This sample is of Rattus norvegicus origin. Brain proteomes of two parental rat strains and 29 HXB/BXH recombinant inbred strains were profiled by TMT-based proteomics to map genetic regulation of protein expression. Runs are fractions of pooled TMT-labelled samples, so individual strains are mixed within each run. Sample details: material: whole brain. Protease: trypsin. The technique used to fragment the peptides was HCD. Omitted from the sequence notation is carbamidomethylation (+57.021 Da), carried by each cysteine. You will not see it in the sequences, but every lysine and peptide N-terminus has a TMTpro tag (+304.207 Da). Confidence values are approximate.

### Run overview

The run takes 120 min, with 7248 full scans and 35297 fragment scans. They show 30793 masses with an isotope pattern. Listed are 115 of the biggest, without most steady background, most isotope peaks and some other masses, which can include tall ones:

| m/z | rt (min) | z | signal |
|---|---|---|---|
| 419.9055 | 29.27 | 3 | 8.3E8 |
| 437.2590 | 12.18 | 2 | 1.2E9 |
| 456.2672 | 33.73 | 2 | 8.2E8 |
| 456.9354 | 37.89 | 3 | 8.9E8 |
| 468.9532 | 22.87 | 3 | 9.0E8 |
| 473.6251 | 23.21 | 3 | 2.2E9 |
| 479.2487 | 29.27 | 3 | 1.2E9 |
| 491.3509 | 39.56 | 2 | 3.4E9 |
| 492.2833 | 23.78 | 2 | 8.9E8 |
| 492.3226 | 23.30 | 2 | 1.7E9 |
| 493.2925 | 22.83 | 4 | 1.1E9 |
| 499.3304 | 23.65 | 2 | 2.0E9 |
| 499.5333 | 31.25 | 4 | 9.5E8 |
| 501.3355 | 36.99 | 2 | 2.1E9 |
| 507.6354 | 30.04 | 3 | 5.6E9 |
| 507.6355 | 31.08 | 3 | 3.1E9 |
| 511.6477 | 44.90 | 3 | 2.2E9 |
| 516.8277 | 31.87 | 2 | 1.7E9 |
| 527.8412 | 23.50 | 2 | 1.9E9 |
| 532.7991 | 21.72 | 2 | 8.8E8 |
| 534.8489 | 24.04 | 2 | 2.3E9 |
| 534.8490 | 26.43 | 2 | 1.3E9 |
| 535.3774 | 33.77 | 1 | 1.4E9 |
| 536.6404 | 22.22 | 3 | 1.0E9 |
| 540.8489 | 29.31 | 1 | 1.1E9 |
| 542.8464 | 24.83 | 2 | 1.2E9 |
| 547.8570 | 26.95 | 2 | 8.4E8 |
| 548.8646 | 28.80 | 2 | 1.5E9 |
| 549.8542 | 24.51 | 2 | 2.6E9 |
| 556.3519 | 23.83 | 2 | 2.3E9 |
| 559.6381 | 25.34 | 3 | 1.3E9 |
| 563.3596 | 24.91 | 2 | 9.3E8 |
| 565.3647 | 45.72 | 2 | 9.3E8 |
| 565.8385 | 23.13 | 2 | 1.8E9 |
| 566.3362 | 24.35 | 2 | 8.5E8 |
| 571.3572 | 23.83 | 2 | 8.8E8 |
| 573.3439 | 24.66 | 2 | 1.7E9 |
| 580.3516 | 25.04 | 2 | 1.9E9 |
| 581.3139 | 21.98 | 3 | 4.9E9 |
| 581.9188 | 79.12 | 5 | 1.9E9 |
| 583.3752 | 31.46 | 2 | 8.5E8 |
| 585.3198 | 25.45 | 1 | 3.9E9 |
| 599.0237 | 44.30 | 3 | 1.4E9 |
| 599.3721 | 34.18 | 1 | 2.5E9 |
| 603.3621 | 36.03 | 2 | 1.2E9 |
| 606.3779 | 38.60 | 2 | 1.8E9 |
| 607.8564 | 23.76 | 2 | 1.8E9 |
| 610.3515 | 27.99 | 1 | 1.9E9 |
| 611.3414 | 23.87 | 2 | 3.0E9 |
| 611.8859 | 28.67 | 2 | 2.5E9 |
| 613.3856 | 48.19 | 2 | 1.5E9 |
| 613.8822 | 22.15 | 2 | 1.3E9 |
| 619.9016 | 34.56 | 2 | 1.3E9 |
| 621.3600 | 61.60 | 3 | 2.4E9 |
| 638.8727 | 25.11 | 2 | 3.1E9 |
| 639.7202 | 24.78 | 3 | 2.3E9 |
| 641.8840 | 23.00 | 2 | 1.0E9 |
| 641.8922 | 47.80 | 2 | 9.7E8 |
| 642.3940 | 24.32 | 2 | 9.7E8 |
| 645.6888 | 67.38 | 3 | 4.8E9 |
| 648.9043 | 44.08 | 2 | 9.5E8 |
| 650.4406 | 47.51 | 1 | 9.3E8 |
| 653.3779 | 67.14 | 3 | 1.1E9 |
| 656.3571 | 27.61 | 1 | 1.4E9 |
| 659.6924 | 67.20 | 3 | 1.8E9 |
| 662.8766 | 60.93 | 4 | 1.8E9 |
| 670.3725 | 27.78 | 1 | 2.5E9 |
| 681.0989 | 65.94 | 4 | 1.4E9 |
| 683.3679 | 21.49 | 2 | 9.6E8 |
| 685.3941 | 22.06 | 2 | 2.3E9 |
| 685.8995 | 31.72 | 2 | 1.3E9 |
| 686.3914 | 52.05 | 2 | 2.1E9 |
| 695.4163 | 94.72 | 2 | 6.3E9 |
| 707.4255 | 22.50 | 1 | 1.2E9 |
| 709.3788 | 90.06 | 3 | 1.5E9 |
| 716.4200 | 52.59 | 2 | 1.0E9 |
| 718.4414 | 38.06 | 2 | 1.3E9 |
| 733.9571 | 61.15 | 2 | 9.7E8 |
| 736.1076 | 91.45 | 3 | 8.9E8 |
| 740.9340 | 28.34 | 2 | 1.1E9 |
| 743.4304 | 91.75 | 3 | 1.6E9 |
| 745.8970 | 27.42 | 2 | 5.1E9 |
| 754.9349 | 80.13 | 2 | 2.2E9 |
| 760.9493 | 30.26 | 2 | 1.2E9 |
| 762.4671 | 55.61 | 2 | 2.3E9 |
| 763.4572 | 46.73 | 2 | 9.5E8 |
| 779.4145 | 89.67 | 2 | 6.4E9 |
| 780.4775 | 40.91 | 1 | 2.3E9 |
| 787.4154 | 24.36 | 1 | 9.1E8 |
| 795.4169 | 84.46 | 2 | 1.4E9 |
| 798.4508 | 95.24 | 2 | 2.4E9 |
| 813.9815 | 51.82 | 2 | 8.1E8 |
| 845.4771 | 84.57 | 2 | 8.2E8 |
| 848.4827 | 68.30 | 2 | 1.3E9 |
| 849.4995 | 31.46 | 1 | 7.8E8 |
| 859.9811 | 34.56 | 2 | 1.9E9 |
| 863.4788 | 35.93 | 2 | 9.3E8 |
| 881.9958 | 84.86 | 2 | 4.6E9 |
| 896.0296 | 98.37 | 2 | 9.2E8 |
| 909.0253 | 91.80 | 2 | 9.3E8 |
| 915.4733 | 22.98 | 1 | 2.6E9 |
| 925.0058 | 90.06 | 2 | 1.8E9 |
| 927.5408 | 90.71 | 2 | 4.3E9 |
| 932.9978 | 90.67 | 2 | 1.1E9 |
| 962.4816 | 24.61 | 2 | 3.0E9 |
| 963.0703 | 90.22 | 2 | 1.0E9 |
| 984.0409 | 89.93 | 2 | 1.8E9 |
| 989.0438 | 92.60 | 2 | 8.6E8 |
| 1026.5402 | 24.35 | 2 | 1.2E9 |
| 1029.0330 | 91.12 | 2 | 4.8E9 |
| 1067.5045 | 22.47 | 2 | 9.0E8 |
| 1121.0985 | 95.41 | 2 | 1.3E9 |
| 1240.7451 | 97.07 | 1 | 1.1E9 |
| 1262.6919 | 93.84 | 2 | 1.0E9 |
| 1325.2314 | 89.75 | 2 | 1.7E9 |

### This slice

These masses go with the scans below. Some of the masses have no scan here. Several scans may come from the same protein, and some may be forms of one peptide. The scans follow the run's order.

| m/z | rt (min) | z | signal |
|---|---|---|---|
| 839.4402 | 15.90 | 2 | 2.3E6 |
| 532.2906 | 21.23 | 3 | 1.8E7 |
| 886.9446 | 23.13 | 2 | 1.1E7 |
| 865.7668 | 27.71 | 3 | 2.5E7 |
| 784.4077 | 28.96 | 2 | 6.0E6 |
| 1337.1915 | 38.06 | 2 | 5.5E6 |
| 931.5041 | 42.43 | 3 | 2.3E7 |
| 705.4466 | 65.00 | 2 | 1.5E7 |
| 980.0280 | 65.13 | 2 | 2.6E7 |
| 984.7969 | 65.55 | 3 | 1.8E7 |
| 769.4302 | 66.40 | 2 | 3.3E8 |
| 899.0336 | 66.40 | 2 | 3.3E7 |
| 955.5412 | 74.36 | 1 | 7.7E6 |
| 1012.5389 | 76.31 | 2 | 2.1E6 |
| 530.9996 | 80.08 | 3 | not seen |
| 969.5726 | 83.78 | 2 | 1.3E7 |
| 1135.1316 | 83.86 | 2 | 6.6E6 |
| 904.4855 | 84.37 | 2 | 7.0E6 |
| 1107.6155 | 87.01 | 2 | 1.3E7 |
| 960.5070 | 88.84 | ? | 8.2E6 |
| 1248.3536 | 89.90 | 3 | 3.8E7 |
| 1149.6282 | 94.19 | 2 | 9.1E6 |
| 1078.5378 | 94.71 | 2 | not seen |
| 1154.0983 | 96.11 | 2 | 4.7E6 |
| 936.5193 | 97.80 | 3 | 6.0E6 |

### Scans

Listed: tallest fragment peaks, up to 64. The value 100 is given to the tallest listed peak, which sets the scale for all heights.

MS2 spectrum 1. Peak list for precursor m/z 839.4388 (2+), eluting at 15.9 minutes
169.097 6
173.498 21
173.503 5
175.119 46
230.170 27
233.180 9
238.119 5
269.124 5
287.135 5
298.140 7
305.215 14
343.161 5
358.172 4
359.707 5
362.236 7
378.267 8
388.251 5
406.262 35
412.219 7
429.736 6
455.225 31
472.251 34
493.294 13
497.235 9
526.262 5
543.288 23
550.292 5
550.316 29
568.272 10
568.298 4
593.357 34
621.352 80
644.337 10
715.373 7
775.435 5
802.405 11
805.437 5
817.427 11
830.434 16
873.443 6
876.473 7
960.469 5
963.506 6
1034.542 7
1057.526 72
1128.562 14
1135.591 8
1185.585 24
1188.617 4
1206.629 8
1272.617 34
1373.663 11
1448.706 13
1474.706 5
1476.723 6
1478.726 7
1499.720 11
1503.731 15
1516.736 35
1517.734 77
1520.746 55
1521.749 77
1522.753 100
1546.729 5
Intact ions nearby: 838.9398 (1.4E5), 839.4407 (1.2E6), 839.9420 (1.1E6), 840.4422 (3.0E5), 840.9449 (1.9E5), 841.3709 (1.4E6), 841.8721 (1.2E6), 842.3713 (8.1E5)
Possible peptides:
1. TSGAPSASATAPAER	99%
Labelled peaks: AP internal (169.10) | y1 (175.12) | y2-NH3 (287.14) | PAE internal (298.14) | tag ion (305.22) | PSAS internal (343.16) | y3-NH3 (358.17) | a1 (378.27) | b1 (406.26) | y4-NH3 (455.23) | y4 (472.25) | b2 (493.29) | y5-NH3 (526.26) | y5 (543.29) | b3 (550.32) | a4 (593.36) | b4 (621.35) | y6 (644.34) | y7 (715.37) | y8 (802.41) | b6 (805.44) | prec-H2O^2+ (830.43) | y9 (873.44) | b7 (876.47) | y10 (960.47) | b8 (963.51) | b9 (1034.54) | y11 (1057.53) | y12 (1128.56) | b10 (1135.59) | y13 (1185.59) | b11-H2O (1188.62) | b11 (1206.63) | y14 (1272.62)

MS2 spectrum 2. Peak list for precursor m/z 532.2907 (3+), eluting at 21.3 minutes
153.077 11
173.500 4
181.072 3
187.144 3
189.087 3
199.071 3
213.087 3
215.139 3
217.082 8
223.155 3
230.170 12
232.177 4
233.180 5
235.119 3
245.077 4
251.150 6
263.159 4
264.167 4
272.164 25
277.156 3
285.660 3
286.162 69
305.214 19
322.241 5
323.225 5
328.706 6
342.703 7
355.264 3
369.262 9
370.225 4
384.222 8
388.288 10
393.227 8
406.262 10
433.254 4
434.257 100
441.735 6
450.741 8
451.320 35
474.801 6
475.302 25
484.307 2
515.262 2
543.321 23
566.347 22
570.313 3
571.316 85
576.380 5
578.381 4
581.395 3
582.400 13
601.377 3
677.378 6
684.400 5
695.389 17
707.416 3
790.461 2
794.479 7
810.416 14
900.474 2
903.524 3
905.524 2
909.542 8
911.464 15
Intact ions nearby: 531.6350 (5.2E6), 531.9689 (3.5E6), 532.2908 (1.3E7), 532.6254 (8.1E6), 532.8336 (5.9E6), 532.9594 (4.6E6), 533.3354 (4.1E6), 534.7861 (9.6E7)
Possible peptides:
1. EHLTDEDK	99%
Labelled peaks: LT-CO internal (187.14) | TD-CO internal (189.09) | TD-H2O internal (199.07) | LT internal (215.14) | TD internal (217.08) | HL-CO internal (223.16) | DE internal (245.08) | HL internal (251.15) | b2-H2O^2+ (277.16) | b2^2+ (286.16) | tag ion (305.21) | b3^2+ (342.70) | b4-H2O^2+ (384.22) | b4^2+ (393.23) | a1 (406.26) | b1 (434.26) | b5-H2O^2+ (441.74) | b5^2+ (450.74) | y1 (451.32) | b6^2+ (515.26) | a2 (543.32) | y2 (566.35) | b2 (571.32) | y3-H2O (677.38) | b3 (684.40) | y3 (695.39) | y4 (810.42) | b5 (900.47) | y5 (911.46)

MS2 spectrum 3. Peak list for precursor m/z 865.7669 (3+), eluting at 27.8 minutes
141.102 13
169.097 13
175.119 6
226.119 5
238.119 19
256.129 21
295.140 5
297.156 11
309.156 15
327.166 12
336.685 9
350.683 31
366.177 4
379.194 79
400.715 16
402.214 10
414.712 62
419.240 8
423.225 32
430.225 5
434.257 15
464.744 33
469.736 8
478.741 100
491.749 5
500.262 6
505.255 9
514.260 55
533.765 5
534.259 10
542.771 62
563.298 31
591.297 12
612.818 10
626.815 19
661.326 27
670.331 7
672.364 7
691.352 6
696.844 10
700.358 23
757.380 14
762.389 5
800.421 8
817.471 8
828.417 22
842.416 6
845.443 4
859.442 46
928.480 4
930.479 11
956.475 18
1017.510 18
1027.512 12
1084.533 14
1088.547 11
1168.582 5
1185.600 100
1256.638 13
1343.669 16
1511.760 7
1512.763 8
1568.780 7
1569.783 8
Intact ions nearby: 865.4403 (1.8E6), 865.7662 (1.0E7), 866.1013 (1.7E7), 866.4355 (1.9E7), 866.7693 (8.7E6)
Possible peptides:
1. EEHGAQAGPASAPASAPAQGSPFR	99%
Labelled peaks: PA-CO internal (141.10) | PA internal (169.10) | y1 (175.12) | AGP internal (226.12) | PAS-H2O internal (238.12) | PAS internal (256.13) | PAQ internal (297.16) | PASA internal (327.17) | b3^2+ (350.68) | b4^2+ (379.19) | y3-NH3 (402.21) | b5^2+ (414.71) | y3 (419.24) | y8^2+ (430.23) | b1 (434.26) | b6-H2O^2+ (469.74) | b6^2+ (478.74) | b7-H2O^2+ (505.26) | b7^2+ (514.26) | b8-H2O^2+ (533.77) | b8-NH3^2+ (534.26) | b8^2+ (542.77) | b2 (563.30) | b9^2+ (591.30) | b10^2+ (626.82) | b11-H2O^2+ (661.33) | b11^2+ (670.33) | a3 (672.36) | y6 (691.35) | b12-H2O^2+ (696.84) | b3 (700.36) | b4 (757.38) | y7 (762.39) | a5 (800.42) | b5 (828.42) | y8-NH3 (842.42) | y8 (859.44) | a6 (928.48) | y9 (930.48) | b6 (956.48) | y10 (1017.51) | b7 (1027.51) | b8 (1084.53) | y11 (1088.55) | y12-NH3 (1168.58) | y12 (1185.60) | y13 (1256.64) | y14 (1343.67) | y16 (1511.76) | y16 isotope (1512.76) | y17 (1568.78) | y17 isotope (1569.78)

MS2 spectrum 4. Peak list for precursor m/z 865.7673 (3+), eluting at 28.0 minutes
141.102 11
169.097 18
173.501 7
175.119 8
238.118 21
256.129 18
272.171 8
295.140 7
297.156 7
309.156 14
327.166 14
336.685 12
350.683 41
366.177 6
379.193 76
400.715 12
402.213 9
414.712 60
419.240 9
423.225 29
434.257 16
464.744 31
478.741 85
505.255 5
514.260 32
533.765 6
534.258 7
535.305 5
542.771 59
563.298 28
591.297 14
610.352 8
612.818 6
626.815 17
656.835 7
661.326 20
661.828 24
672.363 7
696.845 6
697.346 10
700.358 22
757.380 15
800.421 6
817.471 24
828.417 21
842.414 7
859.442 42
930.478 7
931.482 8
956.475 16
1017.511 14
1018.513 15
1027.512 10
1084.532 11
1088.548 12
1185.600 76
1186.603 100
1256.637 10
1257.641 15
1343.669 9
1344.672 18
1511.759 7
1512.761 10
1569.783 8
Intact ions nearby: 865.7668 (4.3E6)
The same precursor as scan 3 and at about the same time. Shared peaks include that scan's y8, y9, y10, y11, y12, y13, y14 and y16.
Possible peptides:
1. EEHGAQAGPASAPASAPAQGSPFR	99%
Labelled peaks: PA-CO internal (141.10) | PA internal (169.10) | y1 (175.12) | PAS-H2O internal (238.12) | PAS internal (256.13) | PAQ internal (297.16) | PASA internal (327.17) | b3^2+ (350.68) | b4^2+ (379.19) | y3-NH3 (402.21) | b5^2+ (414.71) | y3 (419.24) | b1 (434.26) | b6^2+ (478.74) | b7-H2O^2+ (505.26) | b7^2+ (514.26) | b8-H2O^2+ (533.77) | b8-NH3^2+ (534.26) | a2 (535.31) | b8^2+ (542.77) | b2 (563.30) | b9^2+ (591.30) | b10^2+ (626.82) | b11-H2O^2+ (661.33) | b11-H2O^2+ isotope (661.83) | a3 (672.36) | b12-H2O^2+ (696.85) | b3 (700.36) | b4 (757.38) | a5 (800.42) | b5 (828.42) | y8-NH3 (842.41) | y8 (859.44) | y9 (930.48) | y9 isotope (931.48) | b6 (956.48) | y10 (1017.51) | y10 isotope (1018.51) | b7 (1027.51) | b8 (1084.53) | y11 (1088.55) | y12 (1185.60) | y12 isotope (1186.60) | y13 (1256.64) | y13 isotope (1257.64) | y14 (1343.67) | y16 (1511.76) | y16 isotope (1512.76)

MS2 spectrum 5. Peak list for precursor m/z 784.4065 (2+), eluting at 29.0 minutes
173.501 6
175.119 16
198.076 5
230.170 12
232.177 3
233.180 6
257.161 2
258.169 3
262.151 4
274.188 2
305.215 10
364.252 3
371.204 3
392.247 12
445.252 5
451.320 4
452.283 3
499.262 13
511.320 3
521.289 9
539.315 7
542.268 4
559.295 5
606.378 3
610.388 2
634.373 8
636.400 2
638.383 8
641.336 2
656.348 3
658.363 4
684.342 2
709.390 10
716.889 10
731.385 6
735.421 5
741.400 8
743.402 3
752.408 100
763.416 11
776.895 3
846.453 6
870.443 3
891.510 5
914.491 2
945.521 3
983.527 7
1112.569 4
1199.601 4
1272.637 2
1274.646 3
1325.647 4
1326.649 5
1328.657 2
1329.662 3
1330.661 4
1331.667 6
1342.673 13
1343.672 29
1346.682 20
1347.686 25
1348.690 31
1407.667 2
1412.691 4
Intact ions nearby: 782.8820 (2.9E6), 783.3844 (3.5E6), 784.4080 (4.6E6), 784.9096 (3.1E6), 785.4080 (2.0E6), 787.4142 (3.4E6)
Possible peptides:
1. SELEM(ox)VNGNVR	99%
Labelled peaks: y1 (175.12) | y2-NH3 (257.16) | y2 (274.19) | tag ion (305.22) | a1 (364.25) | y3-NH3 (371.20) | b1 (392.25) | y4 (445.25) | b2 (521.29) | y5-NH3 (542.27) | y5 (559.30) | a3 (606.38) | b3 (634.37) | y6-NH3 (641.34) | y6 (658.36) | a4 (735.42) | y7-CH4SO (741.40) | prec-CH4SO^2+ (752.41) | b4 (763.42) | b5-CH4SO (846.45) | y8-CH4SO (870.44) | b6-CH4SO (945.52) | y9-CH4SO (983.53) | y10-CH4SO (1112.57)

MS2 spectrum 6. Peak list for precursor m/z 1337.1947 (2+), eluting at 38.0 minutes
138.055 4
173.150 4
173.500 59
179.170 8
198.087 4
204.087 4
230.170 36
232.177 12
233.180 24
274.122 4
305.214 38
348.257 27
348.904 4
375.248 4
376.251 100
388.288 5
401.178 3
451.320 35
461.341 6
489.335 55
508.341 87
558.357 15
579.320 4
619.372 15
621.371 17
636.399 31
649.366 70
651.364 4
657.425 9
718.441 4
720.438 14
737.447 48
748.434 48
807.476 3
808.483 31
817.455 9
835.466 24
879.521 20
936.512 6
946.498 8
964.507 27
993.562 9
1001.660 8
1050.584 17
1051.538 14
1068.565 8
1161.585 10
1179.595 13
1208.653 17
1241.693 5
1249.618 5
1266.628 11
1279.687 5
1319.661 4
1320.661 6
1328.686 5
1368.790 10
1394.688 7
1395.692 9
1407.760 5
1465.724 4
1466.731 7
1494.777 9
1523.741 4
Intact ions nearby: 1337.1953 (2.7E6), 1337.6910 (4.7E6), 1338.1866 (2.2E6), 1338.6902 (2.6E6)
Possible peptides:
1. ALCVSESQSAGAGTGNAATQGK	99%
Labelled peaks: LC internal (274.12) | tag ion (305.21) | a1 (348.26) | b1 (376.25) | y1 (451.32) | a2 (461.34) | b2 (489.34) | y2 (508.34) | y3-NH3 (619.37) | a3 (621.37) | y3 (636.40) | b3 (649.37) | a4 (720.44) | y4 (737.45) | b4 (748.43) | a5 (807.48) | y5 (808.48) | b5-H2O (817.46) | b5 (835.47) | y6 (879.52) | a6 (936.51) | b6-H2O (946.50) | b6 (964.51) | y7 (993.56) | y8 (1050.58) | b7 (1051.54) | b8-H2O (1161.59) | b8 (1179.60) | y10 (1208.65) | b9 (1266.63) | y11 (1279.69) | b10-H2O (1319.66) | b10-H2O isotope (1320.66) | prec-NH3^2+ (1328.69) | b11 (1394.69) | b11 isotope (1395.69) | y13 (1407.76) | b12 (1465.72) | y14 (1494.78)

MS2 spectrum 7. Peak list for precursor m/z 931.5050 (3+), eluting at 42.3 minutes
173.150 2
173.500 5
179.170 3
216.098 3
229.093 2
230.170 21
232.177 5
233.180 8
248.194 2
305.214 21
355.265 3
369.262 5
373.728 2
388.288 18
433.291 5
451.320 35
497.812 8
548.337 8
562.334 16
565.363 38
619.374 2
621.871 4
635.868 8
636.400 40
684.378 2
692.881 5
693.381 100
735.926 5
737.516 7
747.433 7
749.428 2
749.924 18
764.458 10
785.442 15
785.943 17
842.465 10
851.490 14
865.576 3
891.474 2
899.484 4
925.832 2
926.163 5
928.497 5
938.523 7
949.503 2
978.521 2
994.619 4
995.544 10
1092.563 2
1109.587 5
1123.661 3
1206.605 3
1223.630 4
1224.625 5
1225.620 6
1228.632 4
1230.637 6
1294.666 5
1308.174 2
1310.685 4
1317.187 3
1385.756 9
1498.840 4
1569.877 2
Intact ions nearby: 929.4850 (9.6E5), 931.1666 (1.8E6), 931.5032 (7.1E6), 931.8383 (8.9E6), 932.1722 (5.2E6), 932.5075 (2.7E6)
Possible peptides:
1. KQEEFDIANNGSSQANK	99%
Labelled peaks: SQ internal (216.10) | NN internal (229.09) | tag ion (305.21) | b1^2+ (369.26) | b2^2+ (433.29) | y1 (451.32) | b3^2+ (497.81) | y2-NH3 (548.34) | b4^2+ (562.33) | y2 (565.36) | y3-NH3 (619.37) | b5^2+ (635.87) | y3 (636.40) | b6-H2O^2+ (684.38) | b6^2+ (693.38) | b1 (737.52) | y4-NH3 (747.43) | b7^2+ (749.92) | y4 (764.46) | b8^2+ (785.44) | b8^2+ isotope (785.94) | b9^2+ (842.47) | y5 (851.49) | b2 (865.58) | b10^2+ (899.48) | prec-NH3^3+ (925.83) | prec-NH3^3+ isotope (926.16) | y6 (938.52) | y7-NH3 (978.52) | b3 (994.62) | y7 (995.54) | y8-NH3 (1092.56) | y8 (1109.59) | b4 (1123.66) | y9-NH3 (1206.61) | y9 (1223.63) | y9 isotope (1224.63) | y9 2nd isotope (1225.62) | y10 (1294.67) | b6 (1385.76) | b7 (1498.84) | b8 (1569.88)

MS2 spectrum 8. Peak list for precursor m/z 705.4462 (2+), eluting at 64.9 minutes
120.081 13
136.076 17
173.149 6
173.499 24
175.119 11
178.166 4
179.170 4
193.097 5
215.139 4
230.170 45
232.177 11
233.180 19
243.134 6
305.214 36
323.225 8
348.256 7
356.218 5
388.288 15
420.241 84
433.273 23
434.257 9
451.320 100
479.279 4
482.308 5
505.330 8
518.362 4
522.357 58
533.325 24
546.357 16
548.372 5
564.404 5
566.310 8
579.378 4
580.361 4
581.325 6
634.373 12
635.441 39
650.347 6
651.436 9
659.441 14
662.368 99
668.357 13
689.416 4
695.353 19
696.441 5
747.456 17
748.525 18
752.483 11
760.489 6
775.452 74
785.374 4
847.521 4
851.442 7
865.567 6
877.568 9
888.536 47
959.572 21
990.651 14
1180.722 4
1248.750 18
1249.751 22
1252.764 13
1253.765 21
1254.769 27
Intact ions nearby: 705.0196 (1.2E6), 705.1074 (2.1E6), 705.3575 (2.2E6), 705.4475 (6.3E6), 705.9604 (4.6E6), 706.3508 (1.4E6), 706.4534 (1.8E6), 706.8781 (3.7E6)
Possible peptides:
1. DLELLAK	85%
2. DIEIIAK	15%
These differ only by I and L, which have the same mass.
Labelled peaks (best match): LE-CO internal (215.14) | LE internal (243.13) | tag ion (305.21) | LEL internal (356.22) | b1 (420.24) | y1 (451.32) | a2 (505.33) | y2 (522.36) | b2 (533.33) | a3 (634.37) | y3 (635.44) | b3 (662.37) | prec-H2O^2+ (696.44) | a4 (747.46) | y4 (748.53) | b4 (775.45) | y5 (877.57) | b5 (888.54) | b6 (959.57) | y6 (990.65)

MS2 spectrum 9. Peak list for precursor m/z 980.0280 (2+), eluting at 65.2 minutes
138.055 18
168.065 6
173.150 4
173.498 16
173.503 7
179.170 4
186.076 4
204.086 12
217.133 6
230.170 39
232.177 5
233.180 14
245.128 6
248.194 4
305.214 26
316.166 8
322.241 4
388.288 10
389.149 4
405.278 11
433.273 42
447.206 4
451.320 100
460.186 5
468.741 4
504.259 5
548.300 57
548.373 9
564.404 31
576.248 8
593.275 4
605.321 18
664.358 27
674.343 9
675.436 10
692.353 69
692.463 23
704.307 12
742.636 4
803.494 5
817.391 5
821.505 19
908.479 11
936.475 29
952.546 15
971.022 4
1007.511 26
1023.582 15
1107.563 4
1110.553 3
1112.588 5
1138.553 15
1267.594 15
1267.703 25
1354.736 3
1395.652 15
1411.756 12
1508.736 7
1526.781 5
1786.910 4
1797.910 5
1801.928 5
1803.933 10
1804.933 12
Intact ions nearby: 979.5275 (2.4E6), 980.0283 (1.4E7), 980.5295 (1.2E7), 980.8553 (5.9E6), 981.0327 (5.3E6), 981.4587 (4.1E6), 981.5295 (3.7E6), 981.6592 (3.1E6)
Possible peptides:
1. QDGSPFAMEQIK	99%
Labelled peaks: PF-CO internal (217.13) | PF internal (245.13) | tag ion (305.21) | PFA internal (316.17) | MEQ internal (389.15) | a1 (405.28) | b1 (433.27) | PFAM internal (447.21) | y1 (451.32) | AMEQ internal (460.19) | b2 (548.30) | y2 (564.40) | PFAME internal (576.25) | b3 (605.32) | a4 (664.36) | b4-H2O (674.34) | y3-NH3 (675.44) | b4 (692.35) | y3 (692.46) | PFAMEQ internal (704.31) | y4-H2O (803.49) | y4 (821.51) | a6 (908.48) | b6 (936.48) | y5 (952.55) | prec-H2O^2+ (971.02) | b7 (1007.51) | y6 (1023.58) | a8 (1110.55) | b8 (1138.55) | b9 (1267.59) | y8 (1267.70) | y9 (1354.74) | b10 (1395.65) | y10 (1411.76) | b11 (1508.74) | y11 (1526.78)

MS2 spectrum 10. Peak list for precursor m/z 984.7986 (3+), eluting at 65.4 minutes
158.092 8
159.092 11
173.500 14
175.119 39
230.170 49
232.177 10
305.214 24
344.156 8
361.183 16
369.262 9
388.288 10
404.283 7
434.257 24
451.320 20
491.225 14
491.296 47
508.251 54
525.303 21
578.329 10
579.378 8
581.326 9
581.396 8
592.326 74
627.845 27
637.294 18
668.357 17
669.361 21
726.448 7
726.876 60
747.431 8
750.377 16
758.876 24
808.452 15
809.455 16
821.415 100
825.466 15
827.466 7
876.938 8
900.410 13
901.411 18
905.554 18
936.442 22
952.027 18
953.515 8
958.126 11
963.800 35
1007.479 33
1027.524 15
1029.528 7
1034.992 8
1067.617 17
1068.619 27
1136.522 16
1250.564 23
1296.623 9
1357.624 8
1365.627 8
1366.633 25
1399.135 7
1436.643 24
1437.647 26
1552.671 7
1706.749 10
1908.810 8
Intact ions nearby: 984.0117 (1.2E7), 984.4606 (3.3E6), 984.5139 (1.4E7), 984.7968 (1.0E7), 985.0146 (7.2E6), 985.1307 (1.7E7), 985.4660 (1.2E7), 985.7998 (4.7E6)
Possible peptides:
1. KEDSDAM(ox)DWNEADALEFGER	99%
Labelled peaks: y1-NH3 (158.09) | imm(W) (159.09) | y1 (175.12) | tag ion (305.21) | y3-NH3 (344.16) | y3 (361.18) | b1^2+ (369.26) | y4-NH3 (491.23) | b3^2+ (491.30) | y4 (508.25) | b5^2+ (592.33) | b6^2+ (627.85) | y5 (637.29) | y6 (750.38) | b8^2+ (758.88) | y7 (821.42) | y8 (936.44) | y9 (1007.48) | b4 (1068.62) | y10 (1136.52) | y11 (1250.56) | y12 (1436.64) | y12 isotope (1437.65)

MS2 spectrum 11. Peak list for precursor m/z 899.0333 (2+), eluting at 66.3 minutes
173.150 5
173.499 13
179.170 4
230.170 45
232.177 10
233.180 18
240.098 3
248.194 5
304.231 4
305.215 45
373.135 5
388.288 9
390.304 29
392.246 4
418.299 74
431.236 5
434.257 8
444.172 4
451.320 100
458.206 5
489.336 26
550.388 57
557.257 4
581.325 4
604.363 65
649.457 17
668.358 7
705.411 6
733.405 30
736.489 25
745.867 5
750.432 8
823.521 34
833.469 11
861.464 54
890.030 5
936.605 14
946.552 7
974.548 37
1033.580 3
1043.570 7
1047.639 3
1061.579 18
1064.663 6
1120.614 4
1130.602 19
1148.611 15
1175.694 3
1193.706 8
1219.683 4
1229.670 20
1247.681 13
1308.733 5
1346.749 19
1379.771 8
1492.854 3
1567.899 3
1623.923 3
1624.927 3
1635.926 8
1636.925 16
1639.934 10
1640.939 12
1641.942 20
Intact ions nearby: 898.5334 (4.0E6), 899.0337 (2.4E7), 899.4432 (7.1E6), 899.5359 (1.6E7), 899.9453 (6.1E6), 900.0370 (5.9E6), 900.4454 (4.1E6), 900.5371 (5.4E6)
Possible peptides:
1. LADEQLSSVVK	99%
Labelled peaks: tag ion (305.22) | DEQ internal (373.14) | a1 (390.30) | b1 (418.30) | ADEQ internal (444.17) | y1 (451.32) | b2 (489.34) | y2 (550.39) | b3 (604.36) | y3 (649.46) | a4 (705.41) | b4 (733.41) | y4 (736.49) | y5 (823.52) | a5 (833.47) | b5 (861.46) | prec-H2O^2+ (890.03) | y6 (936.61) | a6 (946.55) | b6 (974.55) | a7 (1033.58) | b7-H2O (1043.57) | y7-NH3 (1047.64) | b7 (1061.58) | y7 (1064.66) | a8 (1120.61) | b8-H2O (1130.60) | b8 (1148.61) | y8-H2O (1175.69) | y8 (1193.71) | a9 (1219.68) | b9-H2O (1229.67) | b9 (1247.68) | y9 (1308.73) | b10 (1346.75) | y10 (1379.77)

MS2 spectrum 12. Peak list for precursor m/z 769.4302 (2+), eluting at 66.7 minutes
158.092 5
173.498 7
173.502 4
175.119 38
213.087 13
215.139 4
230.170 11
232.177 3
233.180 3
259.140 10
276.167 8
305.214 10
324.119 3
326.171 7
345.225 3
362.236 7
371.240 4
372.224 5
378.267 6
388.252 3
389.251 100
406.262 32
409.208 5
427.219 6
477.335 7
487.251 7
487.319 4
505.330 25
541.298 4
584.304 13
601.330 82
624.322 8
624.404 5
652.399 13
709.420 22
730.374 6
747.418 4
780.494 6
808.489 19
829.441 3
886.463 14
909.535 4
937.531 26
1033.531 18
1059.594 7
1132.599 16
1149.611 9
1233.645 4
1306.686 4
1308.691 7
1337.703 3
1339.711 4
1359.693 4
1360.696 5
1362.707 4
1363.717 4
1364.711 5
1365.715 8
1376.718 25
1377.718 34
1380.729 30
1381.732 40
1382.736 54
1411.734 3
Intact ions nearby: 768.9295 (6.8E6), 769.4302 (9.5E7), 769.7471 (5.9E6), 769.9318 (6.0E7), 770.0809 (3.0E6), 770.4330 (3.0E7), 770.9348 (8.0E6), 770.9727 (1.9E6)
Possible peptides:
1. TVFGVEPDLTR	99%
Labelled peaks: y1-NH3 (158.09) | y1 (175.12) | PD internal (213.09) | LT internal (215.14) | y2-NH3 (259.14) | y2 (276.17) | tag ion (305.21) | VEP internal (326.17) | y3-H2O (371.24) | y3-NH3 (372.22) | a1 (378.27) | y3 (389.25) | b1 (406.26) | PDLT internal (427.22) | a2 (477.34) | y4-NH3 (487.25) | b2-H2O (487.32) | b2 (505.33) | y5-NH3 (584.30) | y5 (601.33) | a3 (624.40) | b3 (652.40) | b4 (709.42) | y6 (730.37) | a5 (780.49) | b5 (808.49) | y7 (829.44) | y8 (886.46) | a6 (909.54) | b6 (937.53) | y9 (1033.53) | y10 (1132.60) | b8 (1149.61)

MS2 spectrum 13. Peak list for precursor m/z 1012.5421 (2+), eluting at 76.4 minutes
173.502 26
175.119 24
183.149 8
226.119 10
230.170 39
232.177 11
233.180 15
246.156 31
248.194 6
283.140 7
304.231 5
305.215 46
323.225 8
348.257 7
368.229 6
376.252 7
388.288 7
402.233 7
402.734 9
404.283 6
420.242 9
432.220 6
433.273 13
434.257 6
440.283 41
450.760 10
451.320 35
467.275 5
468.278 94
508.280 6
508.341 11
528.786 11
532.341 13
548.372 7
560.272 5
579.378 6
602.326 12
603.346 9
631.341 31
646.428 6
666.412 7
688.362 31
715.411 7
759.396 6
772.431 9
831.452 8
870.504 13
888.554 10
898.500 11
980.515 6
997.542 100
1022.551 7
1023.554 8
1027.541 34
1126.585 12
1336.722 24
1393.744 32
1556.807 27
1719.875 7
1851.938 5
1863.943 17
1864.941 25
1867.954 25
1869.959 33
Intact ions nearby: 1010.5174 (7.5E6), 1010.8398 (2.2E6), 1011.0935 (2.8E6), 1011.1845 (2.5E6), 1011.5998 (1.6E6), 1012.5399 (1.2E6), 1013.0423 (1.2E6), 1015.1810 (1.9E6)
Possible peptides:
1. YYGPIEPQGLGLGEAR	99%
Labelled peaks: y1 (175.12) | PQ internal (226.12) | y2 (246.16) | PQG internal (283.14) | tag ion (305.22) | y4 (432.22) | a1 (440.28) | b1 (468.28) | y6 (602.33) | a2 (603.35) | b2 (631.34) | b3 (688.36) | y7 (715.41) | y8 (772.43) | a5 (870.50) | b5 (898.50) | y10-NH3 (980.52) | y10 (997.54) | b6 (1027.54) | y11 (1126.59) | y13 (1336.72) | y14 (1393.74) | y15 (1556.81)

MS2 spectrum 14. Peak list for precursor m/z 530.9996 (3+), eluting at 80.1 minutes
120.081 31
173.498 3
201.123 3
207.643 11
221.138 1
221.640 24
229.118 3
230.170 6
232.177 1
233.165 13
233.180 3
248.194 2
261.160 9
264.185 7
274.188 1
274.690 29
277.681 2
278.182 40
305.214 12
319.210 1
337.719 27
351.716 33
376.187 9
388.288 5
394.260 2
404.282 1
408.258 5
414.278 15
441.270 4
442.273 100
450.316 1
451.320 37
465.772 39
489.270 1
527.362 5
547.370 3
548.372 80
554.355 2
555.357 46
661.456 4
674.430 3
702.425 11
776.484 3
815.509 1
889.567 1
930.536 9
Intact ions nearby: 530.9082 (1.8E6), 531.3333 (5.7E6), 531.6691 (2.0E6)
Possible peptides:
1. HLFLDLPK	99%
Labelled peaks: imm(F) (120.08) | LD-CO internal (201.12) | b1^2+ (221.64) | LD internal (229.12) | LF-CO internal (233.17) | LF internal (261.16) | y2^2+ (274.69) | b2^2+ (278.18) | tag ion (305.21) | b3^2+ (351.72) | FLD internal (376.19) | b4^2+ (408.26) | a1 (414.28) | b1 (442.27) | y1 (451.32) | b5^2+ (465.77) | LFLD internal (489.27) | a2 (527.36) | y2 (548.37) | b2 (555.36) | y3 (661.46) | a3 (674.43) | b3 (702.43) | y4 (776.48) | b4 (815.51) | y5 (889.57) | b5 (930.54)

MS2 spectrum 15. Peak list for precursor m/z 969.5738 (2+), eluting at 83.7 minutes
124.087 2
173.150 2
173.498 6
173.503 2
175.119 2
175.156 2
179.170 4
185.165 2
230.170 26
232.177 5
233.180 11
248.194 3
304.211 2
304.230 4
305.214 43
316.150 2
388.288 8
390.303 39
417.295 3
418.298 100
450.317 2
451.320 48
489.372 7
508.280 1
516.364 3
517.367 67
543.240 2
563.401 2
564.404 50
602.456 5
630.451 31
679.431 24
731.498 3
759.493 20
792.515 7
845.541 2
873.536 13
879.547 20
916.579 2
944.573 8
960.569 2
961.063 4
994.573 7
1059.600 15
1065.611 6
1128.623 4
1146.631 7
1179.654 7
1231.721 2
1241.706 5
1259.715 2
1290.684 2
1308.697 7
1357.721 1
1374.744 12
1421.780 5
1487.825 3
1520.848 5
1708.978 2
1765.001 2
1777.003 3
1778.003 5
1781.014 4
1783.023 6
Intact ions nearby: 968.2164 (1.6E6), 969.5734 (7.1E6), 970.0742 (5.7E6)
Possible peptides:
1. IVIENADSIDLK	99%
Labelled peaks: tag ion (305.21) | DSI internal (316.15) | a1 (390.30) | b1 (418.30) | y1 (451.32) | a2 (489.37) | b2 (517.37) | y2 (564.40) | a3 (602.46) | b3 (630.45) | y3 (679.43) | a4 (731.50) | b4 (759.49) | y4 (792.52) | a5 (845.54) | b5 (873.54) | y5 (879.55) | a6 (916.58) | b6 (944.57) | prec-H2O^2+ (960.57) | prec-NH3^2+ (961.06) | y6 (994.57) | b7 (1059.60) | y7 (1065.61) | b8-H2O (1128.62) | b8 (1146.63) | y8 (1179.65) | a9 (1231.72) | b9-H2O (1241.71) | b9 (1259.72) | y9-H2O (1290.68) | y9 (1308.70) | b10-NH3 (1357.72) | b10 (1374.74) | y10 (1421.78) | b11 (1487.83) | y11 (1520.85)

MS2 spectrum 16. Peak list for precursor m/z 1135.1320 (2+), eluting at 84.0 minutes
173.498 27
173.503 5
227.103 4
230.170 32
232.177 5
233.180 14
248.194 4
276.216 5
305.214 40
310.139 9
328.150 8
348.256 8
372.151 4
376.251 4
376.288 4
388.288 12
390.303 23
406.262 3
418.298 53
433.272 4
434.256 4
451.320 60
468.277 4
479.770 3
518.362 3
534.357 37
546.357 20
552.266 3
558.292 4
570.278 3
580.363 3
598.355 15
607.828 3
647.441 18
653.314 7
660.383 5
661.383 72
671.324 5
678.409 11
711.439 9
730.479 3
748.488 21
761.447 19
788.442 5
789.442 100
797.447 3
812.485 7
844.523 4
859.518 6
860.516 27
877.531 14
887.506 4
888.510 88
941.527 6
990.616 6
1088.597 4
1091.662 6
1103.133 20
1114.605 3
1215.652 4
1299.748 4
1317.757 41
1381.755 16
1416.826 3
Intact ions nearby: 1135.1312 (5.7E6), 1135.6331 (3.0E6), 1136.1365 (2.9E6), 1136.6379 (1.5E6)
Possible peptides:
1. LQDQVPETIETLM(ox)K	99%
Labelled peaks: PE internal (227.10) | tag ion (305.21) | PET-H2O internal (310.14) | PET internal (328.15) | QDQ internal (372.15) | a1 (390.30) | b1 (418.30) | y1 (451.32) | a2 (518.36) | y2-CH4SO (534.36) | b2 (546.36) | PETIE internal (570.28) | y2 (598.36) | y3-CH4SO (647.44) | b3 (661.38) | PETIET internal (671.32) | y3 (711.44) | y4-CH4SO (748.49) | a4 (761.45) | b4 (789.44) | y4 (812.49) | a5 (860.52) | y5-CH4SO (877.53) | b5 (888.51) | y5 (941.53) | y6-CH4SO (990.62) | y7-CH4SO (1091.66) | prec-CH4SO^2+ (1103.13) | b7 (1114.61) | b8 (1215.65) | y9-CH4SO (1317.76) | y9 (1381.76) | y10-CH4SO (1416.83)

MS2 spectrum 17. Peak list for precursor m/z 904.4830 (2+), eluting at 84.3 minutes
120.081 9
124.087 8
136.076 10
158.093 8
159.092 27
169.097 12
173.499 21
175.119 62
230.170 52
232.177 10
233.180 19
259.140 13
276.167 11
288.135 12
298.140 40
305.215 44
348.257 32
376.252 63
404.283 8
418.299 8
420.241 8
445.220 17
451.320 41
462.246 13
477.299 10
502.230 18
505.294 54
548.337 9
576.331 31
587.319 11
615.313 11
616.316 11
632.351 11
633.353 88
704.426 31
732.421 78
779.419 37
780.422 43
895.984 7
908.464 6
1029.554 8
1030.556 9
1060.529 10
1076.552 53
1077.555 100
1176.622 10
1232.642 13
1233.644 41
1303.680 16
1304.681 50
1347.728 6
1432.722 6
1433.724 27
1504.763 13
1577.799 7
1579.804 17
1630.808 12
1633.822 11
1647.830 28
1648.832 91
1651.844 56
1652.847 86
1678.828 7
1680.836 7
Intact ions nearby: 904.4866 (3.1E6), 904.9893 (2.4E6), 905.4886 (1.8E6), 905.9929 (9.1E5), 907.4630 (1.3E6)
Possible peptides:
1. AEAGVPAEFGIWTR	99%
Labelled peaks: imm(F) (120.08) | y1-NH3 (158.09) | imm(W) (159.09) | PA internal (169.10) | y1 (175.12) | y2-NH3 (259.14) | y2 (276.17) | WT internal (288.14) | PAE internal (298.14) | tag ion (305.22) | a1 (348.26) | b1 (376.25) | y3-NH3 (445.22) | y3 (462.25) | a2 (477.30) | PAEFG internal (502.23) | b2 (505.29) | a3 (548.34) | b3 (576.33) | PAEFGI internal (615.31) | y5 (632.35) | b4 (633.35) | a5 (704.43) | b5 (732.42) | y6 (779.42) | y7 (908.46) | b8 (1029.55) | b8 isotope (1030.56) | y9 (1076.55) | b9 (1176.62) | y11 (1232.64) | b10 (1233.64) | y12 (1303.68) | y13 (1432.72)

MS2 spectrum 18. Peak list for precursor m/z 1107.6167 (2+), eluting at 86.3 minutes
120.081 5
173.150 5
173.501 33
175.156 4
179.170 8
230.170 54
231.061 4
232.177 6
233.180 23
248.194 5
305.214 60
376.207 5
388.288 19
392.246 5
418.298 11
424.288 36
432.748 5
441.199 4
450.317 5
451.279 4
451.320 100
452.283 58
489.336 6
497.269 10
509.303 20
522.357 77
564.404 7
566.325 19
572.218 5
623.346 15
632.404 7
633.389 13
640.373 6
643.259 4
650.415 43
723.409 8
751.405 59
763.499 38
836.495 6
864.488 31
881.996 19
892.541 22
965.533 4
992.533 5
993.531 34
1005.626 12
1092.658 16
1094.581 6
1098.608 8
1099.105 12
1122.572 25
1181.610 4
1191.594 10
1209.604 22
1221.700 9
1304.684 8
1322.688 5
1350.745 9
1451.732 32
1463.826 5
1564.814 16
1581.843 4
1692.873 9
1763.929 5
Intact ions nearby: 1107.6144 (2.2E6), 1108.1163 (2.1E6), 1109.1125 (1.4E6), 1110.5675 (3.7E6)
Possible peptides:
1. FGGGQLEESLELQAK	99%
Labelled peaks: imm(F) (120.08) | tag ion (305.21) | a1 (424.29) | y1 (451.32) | b1 (452.28) | b2 (509.30) | y2 (522.36) | b3 (566.33) | b4 (623.35) | y3-H2O (632.40) | y3-NH3 (633.39) | y3 (650.42) | y10-H2O^2+ (723.41) | b5 (751.41) | y4 (763.50) | a6 (836.50) | b6 (864.49) | y5 (892.54) | a7 (965.53) | b7 (993.53) | y6 (1005.63) | y7 (1092.66) | a8 (1094.58) | prec-H2O^2+ (1098.61) | prec-NH3^2+ (1099.11) | b8 (1122.57) | a9 (1181.61) | b9-H2O (1191.59) | b9 (1209.60) | y8 (1221.70) | b10-H2O (1304.68) | b10 (1322.69) | y9 (1350.75) | b11 (1451.73) | y10 (1463.83) | b12 (1564.81) | b13 (1692.87)

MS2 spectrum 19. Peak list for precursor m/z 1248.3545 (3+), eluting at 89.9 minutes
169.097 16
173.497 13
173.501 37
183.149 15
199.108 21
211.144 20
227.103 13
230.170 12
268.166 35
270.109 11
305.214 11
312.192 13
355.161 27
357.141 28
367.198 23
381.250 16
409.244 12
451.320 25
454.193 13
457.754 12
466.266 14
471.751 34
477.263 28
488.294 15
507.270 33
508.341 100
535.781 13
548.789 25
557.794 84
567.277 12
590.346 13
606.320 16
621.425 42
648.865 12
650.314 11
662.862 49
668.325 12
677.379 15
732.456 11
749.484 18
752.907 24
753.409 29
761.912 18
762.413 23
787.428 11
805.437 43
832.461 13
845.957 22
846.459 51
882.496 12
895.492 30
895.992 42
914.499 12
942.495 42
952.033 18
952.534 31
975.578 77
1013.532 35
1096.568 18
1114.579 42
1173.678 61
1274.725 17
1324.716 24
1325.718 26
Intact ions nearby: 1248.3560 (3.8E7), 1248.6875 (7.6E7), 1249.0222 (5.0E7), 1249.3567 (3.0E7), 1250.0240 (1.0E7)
Possible peptides:
1. GDLSQHATPLPTPAVLPGDSPITPTPEQIGK	99%
Labelled peaks: PA internal (169.10) | PL-CO internal (183.15) | TP internal (199.11) | PL internal (211.14) | PE internal (227.10) | PAV internal (268.17) | PGD internal (270.11) | tag ion (305.21) | TPL internal (312.19) | PEQ internal (355.16) | PGDS internal (357.14) | PTPA internal (367.20) | PAVL internal (381.25) | TPLP internal (409.24) | y1 (451.32) | PGDSP internal (454.19) | PTPAV internal (466.27) | b6^2+ (471.75) | b2 (477.26) | y6^2+ (488.29) | b7^2+ (507.27) | y2 (508.34) | b8-H2O^2+ (548.79) | b8^2+ (557.79) | PGDSPI internal (567.28) | b3 (590.35) | b9^2+ (606.32) | y3 (621.43) | b10^2+ (662.86) | b4 (677.38) | y4-NH3 (732.46) | y4 (749.48) | b12-H2O^2+ (752.91) | b12-H2O^2+ isotope (753.41) | b12^2+ (761.91) | b12^2+ isotope (762.41) | b5-H2O (787.43) | b5 (805.44) | b14^2+ (845.96) | b15^2+ (895.49) | b15^2+ isotope (895.99) | a6 (914.50) | b6 (942.50) | b16^2+ (952.03) | b16^2+ isotope (952.53) | y6 (975.58) | b7 (1013.53) | b8-H2O (1096.57) | b8 (1114.58) | y8 (1173.68) | y9 (1274.73) | b10 (1324.72) | b10 isotope (1325.72)

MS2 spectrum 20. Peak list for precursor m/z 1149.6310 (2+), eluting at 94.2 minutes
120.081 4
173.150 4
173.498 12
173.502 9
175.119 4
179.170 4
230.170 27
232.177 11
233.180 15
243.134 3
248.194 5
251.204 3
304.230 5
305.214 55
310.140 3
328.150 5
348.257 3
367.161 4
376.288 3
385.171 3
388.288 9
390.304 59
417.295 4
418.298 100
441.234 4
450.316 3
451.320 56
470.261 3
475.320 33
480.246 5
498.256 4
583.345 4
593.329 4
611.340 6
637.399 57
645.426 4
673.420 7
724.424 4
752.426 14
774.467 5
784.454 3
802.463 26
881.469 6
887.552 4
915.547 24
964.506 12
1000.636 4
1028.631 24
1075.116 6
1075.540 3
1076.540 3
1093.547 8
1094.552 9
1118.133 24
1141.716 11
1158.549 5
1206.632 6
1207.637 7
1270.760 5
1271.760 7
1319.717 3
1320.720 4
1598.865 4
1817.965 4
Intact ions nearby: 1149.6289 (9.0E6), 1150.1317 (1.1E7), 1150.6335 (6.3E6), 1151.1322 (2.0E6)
Possible peptides:
1. IGPTELLIEM(ox)EDWK	99%
Labelled peaks: EL internal (243.13) | tag ion (305.21) | PTE-H2O internal (310.14) | PTE internal (328.15) | GPTE internal (385.17) | a1 (390.30) | b1 (418.30) | PTEL internal (441.23) | y1 (451.32) | b2 (475.32) | y2 (637.40) | a4 (645.43) | b4 (673.42) | y3 (752.43) | a5 (774.47) | b5-H2O (784.45) | b5 (802.46) | y4 (881.47) | a6 (887.55) | b6 (915.55) | y5-CH4SO (964.51) | a7 (1000.64) | b7 (1028.63) | y6-CH4SO (1093.55) | y6-CH4SO isotope (1094.55) | b8 (1141.72) | y7-CH4SO (1206.63) | y7-CH4SO isotope (1207.64) | b9 (1270.76) | b9 isotope (1271.76) | y8-CH4SO (1319.72) | y8-CH4SO isotope (1320.72)

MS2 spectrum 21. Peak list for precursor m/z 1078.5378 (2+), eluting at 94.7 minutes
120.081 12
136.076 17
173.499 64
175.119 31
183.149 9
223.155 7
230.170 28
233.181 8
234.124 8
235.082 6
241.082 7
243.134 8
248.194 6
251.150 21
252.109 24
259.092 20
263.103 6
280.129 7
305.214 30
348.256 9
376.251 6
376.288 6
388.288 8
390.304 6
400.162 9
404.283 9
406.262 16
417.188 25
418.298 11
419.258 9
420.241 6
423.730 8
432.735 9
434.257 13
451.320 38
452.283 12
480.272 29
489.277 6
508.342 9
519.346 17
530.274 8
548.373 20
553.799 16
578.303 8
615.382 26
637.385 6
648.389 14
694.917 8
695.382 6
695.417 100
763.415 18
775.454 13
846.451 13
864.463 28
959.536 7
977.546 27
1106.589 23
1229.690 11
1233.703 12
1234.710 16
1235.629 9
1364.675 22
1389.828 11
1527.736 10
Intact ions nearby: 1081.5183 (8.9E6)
Possible peptides:
1. TLEDTLEEEYVLHNF	99%
Labelled peaks: imm(F) (120.08) | imm(Y) (136.08) | y2-NH3 (263.10) | y2 (280.13) | tag ion (305.21) | y3-NH3 (400.16) | b1 (406.26) | y3 (417.19) | b2 (519.35) | y4 (530.27) | b3 (648.39) | b4 (763.42) | b5-H2O (846.45) | b5 (864.46) | b6-H2O (959.54) | b6 (977.55) | b7 (1106.59) | b8 (1235.63) | b9 (1364.68) | b10 (1527.74)

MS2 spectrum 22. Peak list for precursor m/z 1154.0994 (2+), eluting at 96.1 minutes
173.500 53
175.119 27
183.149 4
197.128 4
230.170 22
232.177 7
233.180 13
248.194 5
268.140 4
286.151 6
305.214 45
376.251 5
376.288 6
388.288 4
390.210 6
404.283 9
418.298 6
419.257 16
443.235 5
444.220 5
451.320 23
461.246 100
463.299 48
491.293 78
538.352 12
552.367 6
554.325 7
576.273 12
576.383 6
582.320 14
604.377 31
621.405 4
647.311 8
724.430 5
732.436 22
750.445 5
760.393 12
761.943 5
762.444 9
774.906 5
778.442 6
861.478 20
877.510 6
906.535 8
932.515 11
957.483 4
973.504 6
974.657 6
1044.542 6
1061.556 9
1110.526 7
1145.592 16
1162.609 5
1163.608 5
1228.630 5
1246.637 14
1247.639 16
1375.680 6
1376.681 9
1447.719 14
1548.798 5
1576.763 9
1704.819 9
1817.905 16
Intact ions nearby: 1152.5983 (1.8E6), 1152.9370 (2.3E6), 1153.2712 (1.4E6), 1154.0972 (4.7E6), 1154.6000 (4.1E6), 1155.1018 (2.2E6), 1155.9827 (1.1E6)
Possible peptides:
1. WLQEAETTANVLADASQR	99%
Labelled peaks: y1 (175.12) | y2-NH3 (286.15) | tag ion (305.21) | y3 (390.21) | y4-H2O (443.24) | y4-NH3 (444.22) | y4 (461.25) | a1 (463.30) | b1 (491.29) | y5 (576.27) | a2 (576.38) | b2 (604.38) | y6 (647.31) | b3 (732.44) | y7 (760.39) | b4 (861.48) | b5 (932.52) | y9 (973.50) | y10 (1044.54) | b6 (1061.56) | y11 (1145.59) | b7 (1162.61) | b7 isotope (1163.61) | y12-H2O (1228.63) | y12 (1246.64) | y12 isotope (1247.64) | y13 (1375.68) | y13 isotope (1376.68)

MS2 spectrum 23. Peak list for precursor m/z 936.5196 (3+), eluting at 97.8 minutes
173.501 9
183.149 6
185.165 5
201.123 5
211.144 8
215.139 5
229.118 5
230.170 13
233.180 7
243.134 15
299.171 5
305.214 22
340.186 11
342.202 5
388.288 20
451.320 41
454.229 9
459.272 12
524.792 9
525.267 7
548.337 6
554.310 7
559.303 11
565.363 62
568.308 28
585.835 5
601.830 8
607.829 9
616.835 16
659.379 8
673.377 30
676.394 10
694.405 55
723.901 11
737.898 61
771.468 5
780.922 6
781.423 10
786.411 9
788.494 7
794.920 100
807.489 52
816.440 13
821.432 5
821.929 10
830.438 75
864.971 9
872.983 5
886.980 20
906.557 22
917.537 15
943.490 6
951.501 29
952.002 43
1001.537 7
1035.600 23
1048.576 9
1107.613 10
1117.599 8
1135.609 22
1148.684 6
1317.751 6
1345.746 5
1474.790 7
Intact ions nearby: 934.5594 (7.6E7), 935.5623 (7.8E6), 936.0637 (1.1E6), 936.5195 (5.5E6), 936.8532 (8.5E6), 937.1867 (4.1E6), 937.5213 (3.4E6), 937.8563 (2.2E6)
Possible peptides:
1. REVVEMSPLENAIEVLENK	99%
Labelled peaks: PL-CO internal (183.15) | EV-CO internal (201.12) | PL internal (211.14) | LE-CO internal (215.14) | EV internal (229.12) | LE internal (243.13) | NAI internal (299.17) | tag ion (305.21) | PLE internal (340.19) | IEV internal (342.20) | y1 (451.32) | PLEN internal (454.23) | b5^2+ (459.27) | b6^2+ (524.79) | PLENA internal (525.27) | y2-NH3 (548.34) | b7-H2O^2+ (559.30) | y2 (565.36) | b7^2+ (568.31) | b8-H2O^2+ (607.83) | b8^2+ (616.84) | b9^2+ (673.38) | y3-H2O (676.39) | y3 (694.41) | b10^2+ (737.90) | b4-NH3 (771.47) | b11-NH3^2+ (786.41) | b4 (788.49) | b11^2+ (794.92) | y4 (807.49) | b12-H2O^2+ (821.43) | b12-NH3^2+ (821.93) | b12^2+ (830.44) | b13^2+ (886.98) | y5 (906.56) | b5 (917.54) | b14^2+ (951.50) | b14^2+ isotope (952.00) | y6 (1035.60) | b6 (1048.58) | a7 (1107.61) | b7-H2O (1117.60) | b7 (1135.61) | y7 (1148.68) | a9 (1317.75) | b9 (1345.75) | b10 (1474.79)

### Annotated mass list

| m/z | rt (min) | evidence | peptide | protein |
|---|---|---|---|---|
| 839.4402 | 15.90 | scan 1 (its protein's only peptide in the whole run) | TSGAPSASATAPAER | Nelfb (rests on one peptide) |
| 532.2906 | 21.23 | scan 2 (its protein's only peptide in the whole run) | EHLTDEDK | Pls1 (rests on one peptide) |
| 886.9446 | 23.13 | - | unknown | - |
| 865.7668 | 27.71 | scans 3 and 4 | EEHGAQAGPASAPASAPAQGSPFR | Arhgef33 |
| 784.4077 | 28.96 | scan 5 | SELEM(ox)VNGNVR | Tom1 |
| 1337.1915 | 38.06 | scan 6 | ALCVSESQSAGAGTGNAATQGK | Pakap |
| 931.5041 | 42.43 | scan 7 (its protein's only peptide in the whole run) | KQEEFDIANNGSSQANK | Tpp2 (rests on one peptide) |
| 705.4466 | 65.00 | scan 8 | DLELLAK | Evi5 |
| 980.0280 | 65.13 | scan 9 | QDGSPFAMEQIK | Hibch |
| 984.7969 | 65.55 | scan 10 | KEDSDAM(ox)DWNEADALEFGER | Omp |
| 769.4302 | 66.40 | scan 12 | TVFGVEPDLTR | Cndp2 |
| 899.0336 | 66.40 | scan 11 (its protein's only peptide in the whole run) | LADEQLSSVVK | Abhd11 (rests on one peptide) |
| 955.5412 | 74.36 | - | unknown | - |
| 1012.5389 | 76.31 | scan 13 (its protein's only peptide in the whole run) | YYGPIEPQGLGLGEAR | Grin2d (rests on one peptide) |
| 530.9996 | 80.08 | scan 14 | HLFLDLPK | Mars1 |
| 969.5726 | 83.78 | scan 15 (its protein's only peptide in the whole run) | IVIENADSIDLK | Ralgapa1 (rests on one peptide) |
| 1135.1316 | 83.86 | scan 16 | LQDQVPETIETLM(ox)K | Atp8a1 |
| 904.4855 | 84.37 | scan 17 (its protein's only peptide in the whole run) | AEAGVPAEFGIWTR | Flna (rests on one peptide) |
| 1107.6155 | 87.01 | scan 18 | FGGGQLEESLELQAK | Mars1 |
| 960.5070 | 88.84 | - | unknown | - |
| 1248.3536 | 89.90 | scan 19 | GDLSQHATPLPTPAVLPGDSPITPTPEQIGK | Tom1 |
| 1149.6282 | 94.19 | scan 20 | IGPTELLIEM(ox)EDWK | Fgb |
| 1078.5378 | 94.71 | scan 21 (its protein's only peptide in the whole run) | TLEDTLEEEYVLHNF | Cpg2b (rests on one peptide) |
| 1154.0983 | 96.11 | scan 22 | WLQEAETTANVLADASQR | Utrn |
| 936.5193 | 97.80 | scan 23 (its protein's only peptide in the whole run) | REVVEMSPLENAIEVLENK | Dock4 (rests on one peptide) |

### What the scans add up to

- Scans 5 and 19: 2 peptides of Target of myb1 homolog (Chicken), isoform CRA_a (Tom1, A6JY95). These scans cover residues 189-219 and 222-232 of its 500 residues.
- Scans 14 and 18: 2 peptides of Methionine--tRNA ligase, cytoplasmic (Mars1, A0A8I5ZKR4). These scans cover residues 451-458 and 819-833 of its 910 residues.